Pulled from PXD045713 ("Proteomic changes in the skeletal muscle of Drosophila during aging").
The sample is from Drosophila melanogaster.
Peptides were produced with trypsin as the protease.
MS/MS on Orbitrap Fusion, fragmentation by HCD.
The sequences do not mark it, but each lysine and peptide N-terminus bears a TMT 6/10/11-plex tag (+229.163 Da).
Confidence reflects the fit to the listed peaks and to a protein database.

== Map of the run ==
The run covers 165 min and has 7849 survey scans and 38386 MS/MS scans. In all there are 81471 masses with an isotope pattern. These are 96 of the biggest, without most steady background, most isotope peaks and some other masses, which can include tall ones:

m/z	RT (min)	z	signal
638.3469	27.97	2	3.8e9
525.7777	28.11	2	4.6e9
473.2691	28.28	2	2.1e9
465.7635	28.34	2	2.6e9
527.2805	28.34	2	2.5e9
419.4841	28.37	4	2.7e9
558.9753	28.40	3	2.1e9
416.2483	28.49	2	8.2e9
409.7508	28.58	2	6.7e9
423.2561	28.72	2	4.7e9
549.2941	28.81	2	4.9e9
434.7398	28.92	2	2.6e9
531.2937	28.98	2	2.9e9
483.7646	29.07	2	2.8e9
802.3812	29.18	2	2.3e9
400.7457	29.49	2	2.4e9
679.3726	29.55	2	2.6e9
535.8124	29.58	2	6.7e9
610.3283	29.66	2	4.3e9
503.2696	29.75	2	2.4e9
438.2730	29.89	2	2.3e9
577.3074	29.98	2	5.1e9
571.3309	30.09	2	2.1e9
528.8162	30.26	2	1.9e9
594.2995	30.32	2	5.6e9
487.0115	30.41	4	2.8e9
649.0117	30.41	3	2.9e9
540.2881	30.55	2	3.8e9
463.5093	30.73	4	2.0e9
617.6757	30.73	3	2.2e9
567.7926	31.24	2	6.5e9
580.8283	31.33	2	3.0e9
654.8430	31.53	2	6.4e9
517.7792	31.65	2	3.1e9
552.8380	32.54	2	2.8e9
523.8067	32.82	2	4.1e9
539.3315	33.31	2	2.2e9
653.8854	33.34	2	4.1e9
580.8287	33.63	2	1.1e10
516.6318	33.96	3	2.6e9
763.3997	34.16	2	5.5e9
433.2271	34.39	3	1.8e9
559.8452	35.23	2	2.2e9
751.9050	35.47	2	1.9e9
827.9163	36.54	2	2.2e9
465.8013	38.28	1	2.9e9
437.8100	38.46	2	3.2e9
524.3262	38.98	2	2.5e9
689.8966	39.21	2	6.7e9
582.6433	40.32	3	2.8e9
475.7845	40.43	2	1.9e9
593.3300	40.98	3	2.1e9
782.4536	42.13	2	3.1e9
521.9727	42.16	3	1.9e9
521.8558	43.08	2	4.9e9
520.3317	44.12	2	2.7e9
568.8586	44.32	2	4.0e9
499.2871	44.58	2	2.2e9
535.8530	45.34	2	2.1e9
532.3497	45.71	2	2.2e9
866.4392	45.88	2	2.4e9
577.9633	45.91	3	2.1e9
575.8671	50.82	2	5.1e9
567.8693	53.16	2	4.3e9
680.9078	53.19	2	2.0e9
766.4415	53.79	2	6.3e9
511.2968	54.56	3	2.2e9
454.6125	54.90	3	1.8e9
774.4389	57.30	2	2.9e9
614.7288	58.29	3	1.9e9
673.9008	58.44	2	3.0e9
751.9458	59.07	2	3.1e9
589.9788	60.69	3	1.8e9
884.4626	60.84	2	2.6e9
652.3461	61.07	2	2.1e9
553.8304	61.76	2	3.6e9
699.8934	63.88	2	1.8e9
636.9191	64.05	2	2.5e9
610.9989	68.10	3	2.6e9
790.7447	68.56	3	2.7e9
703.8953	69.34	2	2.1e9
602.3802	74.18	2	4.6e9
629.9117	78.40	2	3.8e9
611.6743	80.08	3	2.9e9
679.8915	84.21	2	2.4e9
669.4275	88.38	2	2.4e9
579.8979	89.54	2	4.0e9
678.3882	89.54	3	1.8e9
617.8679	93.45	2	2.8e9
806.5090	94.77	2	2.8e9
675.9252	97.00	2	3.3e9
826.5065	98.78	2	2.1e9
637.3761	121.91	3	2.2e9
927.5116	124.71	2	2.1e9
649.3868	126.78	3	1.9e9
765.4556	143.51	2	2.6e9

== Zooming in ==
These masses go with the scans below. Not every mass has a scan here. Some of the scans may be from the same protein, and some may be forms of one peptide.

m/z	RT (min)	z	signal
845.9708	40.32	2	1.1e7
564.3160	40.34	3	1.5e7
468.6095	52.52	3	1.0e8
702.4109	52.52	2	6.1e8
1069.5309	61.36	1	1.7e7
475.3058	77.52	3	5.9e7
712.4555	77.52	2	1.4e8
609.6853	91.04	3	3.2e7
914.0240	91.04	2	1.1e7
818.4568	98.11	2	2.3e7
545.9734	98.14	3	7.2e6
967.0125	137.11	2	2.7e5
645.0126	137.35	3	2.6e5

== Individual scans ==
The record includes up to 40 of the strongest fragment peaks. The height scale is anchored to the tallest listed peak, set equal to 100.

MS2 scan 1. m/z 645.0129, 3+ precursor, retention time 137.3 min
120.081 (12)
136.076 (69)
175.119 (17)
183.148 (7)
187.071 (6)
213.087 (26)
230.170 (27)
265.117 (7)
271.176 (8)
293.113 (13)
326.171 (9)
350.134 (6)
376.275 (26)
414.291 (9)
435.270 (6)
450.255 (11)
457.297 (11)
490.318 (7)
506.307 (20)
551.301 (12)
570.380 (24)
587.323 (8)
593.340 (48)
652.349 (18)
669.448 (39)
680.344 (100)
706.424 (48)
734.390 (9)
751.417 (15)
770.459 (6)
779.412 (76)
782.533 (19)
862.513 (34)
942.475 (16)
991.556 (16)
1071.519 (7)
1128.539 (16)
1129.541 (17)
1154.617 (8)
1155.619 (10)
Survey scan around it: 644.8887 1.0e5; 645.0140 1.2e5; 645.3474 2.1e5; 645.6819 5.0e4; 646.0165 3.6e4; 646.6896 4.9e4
Ions assigned: {"175.119": "y1", "435.270": "y3", "506.307": "y4", "593.340": "y5", "706.424": "y6", "862.513": "y8", "991.556": "y9", "1154.617": "y10", "450.255": "b2", "551.301": "b3", "680.344": "b4", "779.412": "b5", "942.475": "b6", "1071.519": "b7", "1128.539": "b8", "271.176": "y2-NH3", "652.349": "a4", "751.417": "a5", "187.071": "int EG", "265.117": "int YT", "293.113": "int YE", "350.134": "int YEG", "120.081": "immonium F", "136.076": "immonium Y", "230.170": "whole tag", "1129.541": "b8 isotope", "1155.619": "y10 isotope"}
Interpretation: GYTEVYEGVLSAFIR
Certainty: near certain
Source protein: AT20832p (CG16898, Q8T8W7)

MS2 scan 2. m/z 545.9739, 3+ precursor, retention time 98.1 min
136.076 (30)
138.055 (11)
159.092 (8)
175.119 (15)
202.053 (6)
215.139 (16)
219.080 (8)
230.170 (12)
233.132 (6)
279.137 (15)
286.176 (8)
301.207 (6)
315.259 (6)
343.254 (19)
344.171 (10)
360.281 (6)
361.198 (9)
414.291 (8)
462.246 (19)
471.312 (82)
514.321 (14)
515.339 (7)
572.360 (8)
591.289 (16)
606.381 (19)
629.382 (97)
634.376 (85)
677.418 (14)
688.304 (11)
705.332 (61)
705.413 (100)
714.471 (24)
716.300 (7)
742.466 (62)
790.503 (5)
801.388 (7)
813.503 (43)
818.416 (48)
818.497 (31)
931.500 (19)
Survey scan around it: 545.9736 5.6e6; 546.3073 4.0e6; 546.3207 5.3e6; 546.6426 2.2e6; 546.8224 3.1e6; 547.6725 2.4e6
Ions assigned: {"175.119": "y1", "361.198": "y2", "462.246": "y3", "591.289": "y4", "705.332": "y5", "818.416": "y6", "931.500": "y7", "343.254": "b1", "471.312": "b2", "634.376": "b3", "705.413": "b4", "818.497": "b5", "344.171": "y2-NH3", "688.304": "y5-NH3", "801.388": "y6-NH3", "315.259": "a1", "606.381": "a3", "677.418": "a4", "790.503": "a5", "136.076": "immonium Y", "159.092": "immonium W", "230.170": "whole tag"}
Interpretation: IQYAILNETWR
Certainty: near certain
Source protein: L-gulonate 3-dehydrogenase (Had1, Q9VXI1)

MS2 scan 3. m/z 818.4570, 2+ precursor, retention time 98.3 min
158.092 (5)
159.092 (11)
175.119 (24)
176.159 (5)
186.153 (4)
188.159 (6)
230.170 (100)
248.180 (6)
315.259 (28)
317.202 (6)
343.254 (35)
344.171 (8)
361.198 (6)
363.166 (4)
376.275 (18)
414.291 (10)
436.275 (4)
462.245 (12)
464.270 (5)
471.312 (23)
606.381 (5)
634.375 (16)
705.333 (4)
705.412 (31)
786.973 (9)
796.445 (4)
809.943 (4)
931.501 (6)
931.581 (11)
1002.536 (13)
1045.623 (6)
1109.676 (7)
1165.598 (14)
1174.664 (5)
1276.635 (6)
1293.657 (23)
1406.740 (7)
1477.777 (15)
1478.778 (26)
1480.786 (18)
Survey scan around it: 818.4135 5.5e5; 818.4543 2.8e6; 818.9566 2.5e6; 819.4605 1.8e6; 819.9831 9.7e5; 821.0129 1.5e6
The same neutral mass as scan 2, in a different charge state and at about the same time. Shared peaks include scan 2's b2, b3, b4, y1, y2, y3, y5 and y7.
Ions assigned: {"175.119": "y1", "361.198": "y2", "462.245": "y3", "705.333": "y5", "931.501": "y7", "1002.536": "y8", "1165.598": "y9", "1293.657": "y10", "343.254": "b1", "471.312": "b2", "634.375": "b3", "705.412": "b4", "931.581": "b6", "1045.623": "b7", "1174.664": "b8", "158.092": "y1-NH3", "344.171": "y2-NH3", "1276.635": "y10-NH3", "315.259": "a1", "606.381": "a3", "809.943": "precursor-NH3 2+", "363.166": "int QYA", "159.092": "immonium W", "230.170": "whole tag"}
Interpretation: IQYAILNETWR
Certainty: near certain
Source protein: L-gulonate 3-dehydrogenase (Had1, Q9VXI1)

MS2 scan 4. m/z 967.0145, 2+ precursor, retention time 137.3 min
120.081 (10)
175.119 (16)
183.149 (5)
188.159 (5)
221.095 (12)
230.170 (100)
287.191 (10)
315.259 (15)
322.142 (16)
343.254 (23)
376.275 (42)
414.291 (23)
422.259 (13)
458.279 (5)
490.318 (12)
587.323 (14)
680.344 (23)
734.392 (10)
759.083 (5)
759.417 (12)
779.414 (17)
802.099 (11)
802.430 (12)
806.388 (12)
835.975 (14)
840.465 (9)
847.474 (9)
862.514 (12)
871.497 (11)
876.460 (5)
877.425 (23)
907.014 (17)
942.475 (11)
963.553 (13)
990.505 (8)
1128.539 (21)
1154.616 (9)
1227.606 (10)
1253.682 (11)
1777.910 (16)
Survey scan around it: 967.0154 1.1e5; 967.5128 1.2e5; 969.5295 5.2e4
The same neutral mass as scan 1, in a different charge state and at about the same time. Shared peaks include scan 1's b4, b5, b6, b8, y1, y8 and y10.
Ions assigned: {"175.119": "y1", "862.514": "y8", "1154.616": "y10", "1253.682": "y11", "287.191": "b1", "680.344": "b4", "779.414": "b5", "942.475": "b6", "1128.539": "b8", "1227.606": "b9", "422.259": "a2", "120.081": "immonium F", "230.170": "whole tag"}
Interpretation: GYTEVYEGVLSAFIR
Certainty: near certain
Source protein: AT20832p (CG16898, Q8T8W7)

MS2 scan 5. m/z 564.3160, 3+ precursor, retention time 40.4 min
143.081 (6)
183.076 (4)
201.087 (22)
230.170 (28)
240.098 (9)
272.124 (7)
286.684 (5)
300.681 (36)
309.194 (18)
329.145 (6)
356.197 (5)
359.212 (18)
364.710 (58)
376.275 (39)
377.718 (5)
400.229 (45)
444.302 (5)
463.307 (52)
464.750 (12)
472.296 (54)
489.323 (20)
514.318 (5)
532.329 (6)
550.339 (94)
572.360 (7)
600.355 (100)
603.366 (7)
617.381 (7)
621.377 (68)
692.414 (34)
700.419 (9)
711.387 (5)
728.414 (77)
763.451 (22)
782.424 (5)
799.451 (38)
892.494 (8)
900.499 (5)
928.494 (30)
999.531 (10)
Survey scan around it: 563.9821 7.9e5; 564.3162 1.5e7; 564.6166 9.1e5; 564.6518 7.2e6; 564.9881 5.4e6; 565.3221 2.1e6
Ions assigned: {"376.275": "y1", "463.307": "y2", "550.339": "y3", "621.377": "y4", "692.414": "y5", "763.451": "y6", "892.494": "y7", "359.212": "b1", "472.296": "b2", "600.355": "b3", "728.414": "b4", "799.451": "b5", "928.494": "b6", "999.531": "b7", "532.329": "y3-H2O", "603.366": "y4-H2O", "711.387": "b4-NH3", "782.424": "b5-NH3", "444.302": "a2", "572.360": "a3", "700.419": "a4", "900.499": "a6", "143.081": "int AA", "183.076": "int AE-H2O", "201.087": "int AE", "272.124": "int AEA", "329.145": "int QAE", "230.170": "whole tag"}
Interpretation: ELQQAEAAASSK
Certainty: near certain
Source protein: Small ribosomal subunit protein uS15m (bonsai, Q8WTC1)

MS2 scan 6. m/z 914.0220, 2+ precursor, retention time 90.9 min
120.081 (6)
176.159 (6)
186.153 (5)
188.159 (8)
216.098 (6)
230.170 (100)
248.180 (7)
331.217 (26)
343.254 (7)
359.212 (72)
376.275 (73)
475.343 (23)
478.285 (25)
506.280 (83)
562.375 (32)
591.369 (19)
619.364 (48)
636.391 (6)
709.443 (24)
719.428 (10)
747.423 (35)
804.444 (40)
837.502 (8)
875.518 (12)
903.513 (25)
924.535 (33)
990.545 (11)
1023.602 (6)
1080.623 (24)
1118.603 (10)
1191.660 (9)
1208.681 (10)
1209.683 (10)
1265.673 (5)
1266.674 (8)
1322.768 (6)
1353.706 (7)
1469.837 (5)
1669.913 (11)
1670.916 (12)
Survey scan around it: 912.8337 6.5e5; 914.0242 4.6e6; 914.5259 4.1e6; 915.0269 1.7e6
Ions assigned: {"376.275": "y1", "475.343": "y2", "562.375": "y3", "709.443": "y4", "837.502": "y5", "924.535": "y6", "1023.602": "y7", "1080.623": "y8", "1208.681": "y9", "359.212": "b1", "506.280": "b2", "619.364": "b3", "747.423": "b4", "804.444": "b5", "903.513": "b6", "990.545": "b7", "1118.603": "b8", "1265.673": "b9", "1191.660": "y9-NH3", "331.217": "a1", "478.285": "a2", "591.369": "a3", "719.428": "a4", "875.518": "a6", "216.098": "int SQ", "120.081": "immonium F", "230.170": "whole tag", "1209.683": "y9 isotope", "1266.674": "b9 isotope"}
Interpretation: EFIQGVSQFSVK
Certainty: near certain
Source protein: Calcineurin subunit B type 2 (CanB2, Q24214)

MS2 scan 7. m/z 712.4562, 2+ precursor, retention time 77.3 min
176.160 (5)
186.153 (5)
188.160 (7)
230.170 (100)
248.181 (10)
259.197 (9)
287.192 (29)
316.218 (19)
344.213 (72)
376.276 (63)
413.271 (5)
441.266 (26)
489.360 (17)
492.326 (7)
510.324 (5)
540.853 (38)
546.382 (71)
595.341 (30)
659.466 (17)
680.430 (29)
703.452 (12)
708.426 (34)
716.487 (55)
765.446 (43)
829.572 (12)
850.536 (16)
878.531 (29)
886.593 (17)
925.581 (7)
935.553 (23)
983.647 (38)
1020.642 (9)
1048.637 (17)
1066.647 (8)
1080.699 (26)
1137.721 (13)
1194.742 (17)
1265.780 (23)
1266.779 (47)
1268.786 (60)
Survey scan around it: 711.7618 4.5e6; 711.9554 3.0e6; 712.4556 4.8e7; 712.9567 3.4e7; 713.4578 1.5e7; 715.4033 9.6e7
Ions assigned: {"376.276": "y1", "489.360": "y2", "546.382": "y3", "659.466": "y4", "716.487": "y5", "829.572": "y6", "886.593": "y7", "983.647": "y8", "492.326": "y8 2+", "1080.699": "y9", "540.853": "y9 2+", "1137.721": "y10", "287.192": "b1", "344.213": "b2", "441.266": "b3", "595.341": "b5", "708.426": "b6", "765.446": "b7", "878.531": "b8", "935.553": "b9", "1048.637": "b10", "259.197": "a1", "316.218": "a2", "413.271": "a3", "680.430": "a6", "850.536": "a8", "1020.642": "a10", "703.452": "precursor-H2O 2+", "230.170": "whole tag"}
Interpretation: GGPPGLGIGLK
Certainty: near certain
Source protein: Prohibitin (Phb2, A8DYI6)

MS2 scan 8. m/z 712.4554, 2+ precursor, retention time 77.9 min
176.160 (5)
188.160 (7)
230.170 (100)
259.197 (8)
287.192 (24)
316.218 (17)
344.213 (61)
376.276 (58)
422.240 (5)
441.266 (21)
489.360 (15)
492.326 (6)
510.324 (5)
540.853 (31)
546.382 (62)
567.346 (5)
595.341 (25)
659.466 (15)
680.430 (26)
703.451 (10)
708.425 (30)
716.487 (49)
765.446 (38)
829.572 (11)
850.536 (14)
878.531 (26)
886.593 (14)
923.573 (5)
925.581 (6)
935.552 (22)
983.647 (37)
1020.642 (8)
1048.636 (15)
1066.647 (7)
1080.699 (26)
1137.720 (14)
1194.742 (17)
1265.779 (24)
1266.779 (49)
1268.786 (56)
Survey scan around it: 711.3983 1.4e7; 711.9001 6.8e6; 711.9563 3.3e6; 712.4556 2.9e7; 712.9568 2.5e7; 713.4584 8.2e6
Same precursor as scan 7. The peaks in common include scan 7's y5, y6, y7, y8, y8 2+, y9, y9 2+ and y10.
Ions assigned: {"376.276": "y1", "489.360": "y2", "546.382": "y3", "659.466": "y4", "716.487": "y5", "829.572": "y6", "886.593": "y7", "983.647": "y8", "492.326": "y8 2+", "1080.699": "y9", "540.853": "y9 2+", "1137.720": "y10", "287.192": "b1", "344.213": "b2", "441.266": "b3", "595.341": "b5", "708.425": "b6", "765.446": "b7", "878.531": "b8", "935.552": "b9", "1048.636": "b10", "259.197": "a1", "316.218": "a2", "567.346": "a5", "680.430": "a6", "850.536": "a8", "1020.642": "a10", "703.451": "precursor-H2O 2+", "422.240": "int PPGLG", "230.170": "whole tag"}
Interpretation: GGPPGLGIGLK
Certainty: near certain
Source protein: Prohibitin (Phb2, A8DYI6)

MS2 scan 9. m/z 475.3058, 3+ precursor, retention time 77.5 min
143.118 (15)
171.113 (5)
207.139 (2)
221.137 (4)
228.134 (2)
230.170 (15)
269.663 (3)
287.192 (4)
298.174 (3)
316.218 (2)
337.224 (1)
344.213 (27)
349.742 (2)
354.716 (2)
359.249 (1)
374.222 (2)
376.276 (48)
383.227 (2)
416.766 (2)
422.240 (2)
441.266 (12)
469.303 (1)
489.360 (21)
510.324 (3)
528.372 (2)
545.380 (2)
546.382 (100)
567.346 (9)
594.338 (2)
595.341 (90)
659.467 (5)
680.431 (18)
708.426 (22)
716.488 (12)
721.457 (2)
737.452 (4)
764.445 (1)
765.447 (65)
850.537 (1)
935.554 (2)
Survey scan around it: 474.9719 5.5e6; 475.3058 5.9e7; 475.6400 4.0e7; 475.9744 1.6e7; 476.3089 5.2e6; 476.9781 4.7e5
The same neutral mass as scan 8, in a different charge state and at about the same time. Shared peaks include scan 8's b6, b7, b9, y1, y2, y3, y4 and y5.
Ions assigned: {"376.276": "y1", "489.360": "y2", "546.382": "y3", "659.467": "y4", "716.488": "y5", "287.192": "b1", "344.213": "b2", "441.266": "b3", "595.341": "b5", "708.426": "b6", "765.447": "b7", "935.554": "b9", "359.249": "y1-NH3", "528.372": "y3-H2O", "316.218": "a2", "567.346": "a5", "680.431": "a6", "737.452": "a7", "469.303": "precursor-H2O 3+", "143.118": "int GL-CO", "171.113": "int GL", "228.134": "int GLG", "422.240": "int PPGLG", "230.170": "whole tag"}
Interpretation: GGPPGLGIGLK
Certainty: near certain
Source protein: Prohibitin (Phb2, A8DYI6)

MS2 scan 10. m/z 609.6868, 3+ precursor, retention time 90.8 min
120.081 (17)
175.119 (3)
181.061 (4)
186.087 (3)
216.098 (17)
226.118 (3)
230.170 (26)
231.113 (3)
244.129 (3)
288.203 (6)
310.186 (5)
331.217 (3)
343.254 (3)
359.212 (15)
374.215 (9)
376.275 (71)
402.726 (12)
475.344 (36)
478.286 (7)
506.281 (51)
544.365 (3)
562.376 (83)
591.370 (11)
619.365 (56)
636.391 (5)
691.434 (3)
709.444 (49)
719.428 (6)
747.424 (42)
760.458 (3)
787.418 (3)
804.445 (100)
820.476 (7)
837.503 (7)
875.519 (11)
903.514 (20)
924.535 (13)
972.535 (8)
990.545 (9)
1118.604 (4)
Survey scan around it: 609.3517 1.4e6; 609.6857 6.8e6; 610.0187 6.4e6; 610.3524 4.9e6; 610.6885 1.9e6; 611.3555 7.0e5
Same neutral mass as scan 6, at another charge and at about the same time. Shared peaks include that scan's b7, b8, y1, y2, y3, y4, y5 and y6.
Ions assigned: {"376.275": "y1", "475.344": "y2", "562.376": "y3", "709.444": "y4", "837.503": "y5", "924.535": "y6", "359.212": "b1", "506.281": "b2", "619.365": "b3", "747.424": "b4", "804.445": "b5", "903.514": "b6", "990.545": "b7", "1118.604": "b8", "544.365": "y3-H2O", "691.434": "y4-H2O", "820.476": "y5-NH3", "787.418": "b5-NH3", "972.535": "b7-H2O", "331.217": "a1", "478.286": "a2", "591.370": "a3", "719.428": "a4", "875.519": "a6", "186.087": "int QG", "216.098": "int SQ", "226.118": "int GVS-H2O", "244.129": "int GVS", "120.081": "immonium F", "230.170": "whole tag"}
Interpretation: EFIQGVSQFSVK
Certainty: near certain
Source protein: Calcineurin subunit B type 2 (CanB2, Q24214)

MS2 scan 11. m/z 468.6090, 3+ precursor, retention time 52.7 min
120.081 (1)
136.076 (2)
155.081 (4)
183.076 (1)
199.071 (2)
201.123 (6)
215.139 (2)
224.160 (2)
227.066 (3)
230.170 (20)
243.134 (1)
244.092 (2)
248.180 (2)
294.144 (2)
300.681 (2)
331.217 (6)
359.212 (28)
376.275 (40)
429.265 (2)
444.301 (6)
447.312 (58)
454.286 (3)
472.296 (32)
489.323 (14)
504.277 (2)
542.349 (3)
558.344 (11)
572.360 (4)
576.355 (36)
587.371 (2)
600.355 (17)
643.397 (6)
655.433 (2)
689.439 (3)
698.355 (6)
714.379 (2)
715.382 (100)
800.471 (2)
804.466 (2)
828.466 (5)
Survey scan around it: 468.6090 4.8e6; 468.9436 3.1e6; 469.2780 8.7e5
Ions assigned: {"376.275": "y1", "447.312": "y2", "224.160": "y2 2+", "576.355": "y3", "689.439": "y4", "804.466": "y5", "359.212": "b1", "472.296": "b2", "600.355": "b3", "715.382": "b4", "828.466": "b5", "558.344": "y3-H2O", "454.286": "b2-H2O", "698.355": "b4-NH3", "331.217": "a1", "444.301": "a2", "572.360": "a3", "800.471": "a5", "215.139": "int LE-CO", "243.134": "int LE", "244.092": "int QD", "230.170": "whole tag"}
Interpretation: ELQDLEAK
Certainty: near certain
Source protein: L-gulonate 3-dehydrogenase (Had1, Q9VXI1)

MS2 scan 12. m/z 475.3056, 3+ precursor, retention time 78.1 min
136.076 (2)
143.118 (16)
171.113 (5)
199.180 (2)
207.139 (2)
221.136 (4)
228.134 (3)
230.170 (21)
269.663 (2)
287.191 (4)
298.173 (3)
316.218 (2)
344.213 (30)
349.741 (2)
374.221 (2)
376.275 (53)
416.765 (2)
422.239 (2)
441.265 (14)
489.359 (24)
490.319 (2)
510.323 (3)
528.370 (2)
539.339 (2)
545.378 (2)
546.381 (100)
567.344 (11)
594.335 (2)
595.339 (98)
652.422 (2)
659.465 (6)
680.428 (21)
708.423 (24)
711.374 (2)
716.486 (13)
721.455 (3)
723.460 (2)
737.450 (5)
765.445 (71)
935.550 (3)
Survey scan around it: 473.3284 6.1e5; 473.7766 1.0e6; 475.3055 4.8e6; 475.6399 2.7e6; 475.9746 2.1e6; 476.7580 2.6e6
Same precursor as scan 9. The peaks in common include scan 9's b6, b7, b9, y1, y2, y3, y4 and y5.
Ions assigned: {"376.275": "y1", "489.359": "y2", "546.381": "y3", "659.465": "y4", "716.486": "y5", "287.191": "b1", "344.213": "b2", "441.265": "b3", "595.339": "b5", "708.423": "b6", "765.445": "b7", "935.550": "b9", "528.370": "y3-H2O", "316.218": "a2", "567.344": "a5", "680.428": "a6", "737.450": "a7", "143.118": "int GL-CO", "171.113": "int GL", "228.134": "int GLG", "422.239": "int PPGLG", "230.170": "whole tag"}
Interpretation: GGPPGLGIGLK
Certainty: near certain
Source protein: Prohibitin (Phb2, A8DYI6)

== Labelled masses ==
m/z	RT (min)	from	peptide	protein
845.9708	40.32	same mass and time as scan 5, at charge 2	ELQQAEAAASSK	bonsai
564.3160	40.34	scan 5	ELQQAEAAASSK	bonsai
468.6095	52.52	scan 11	ELQDLEAK	Had1
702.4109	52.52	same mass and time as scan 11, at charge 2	ELQDLEAK	Had1
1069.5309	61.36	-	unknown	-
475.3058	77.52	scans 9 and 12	GGPPGLGIGLK	Phb2
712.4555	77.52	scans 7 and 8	GGPPGLGIGLK	Phb2
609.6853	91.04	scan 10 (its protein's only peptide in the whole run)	EFIQGVSQFSVK	CanB2 (rests on one peptide)
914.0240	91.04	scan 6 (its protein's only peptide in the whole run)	EFIQGVSQFSVK	CanB2 (rests on one peptide)
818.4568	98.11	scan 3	IQYAILNETWR	Had1
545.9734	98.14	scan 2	IQYAILNETWR	Had1
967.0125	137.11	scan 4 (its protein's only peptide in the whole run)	GYTEVYEGVLSAFIR	AT20832p (Q8T8W7) (rests on one peptide)
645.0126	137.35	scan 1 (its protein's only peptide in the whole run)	GYTEVYEGVLSAFIR	AT20832p (Q8T8W7) (rests on one peptide)

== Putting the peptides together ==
- Scans 2, 3 and 11: 2 peptides of L-gulonate 3-dehydrogenase (Had1, Q9VXI1). These scans cover residues 51-58 and 197-207 of its 315 residues.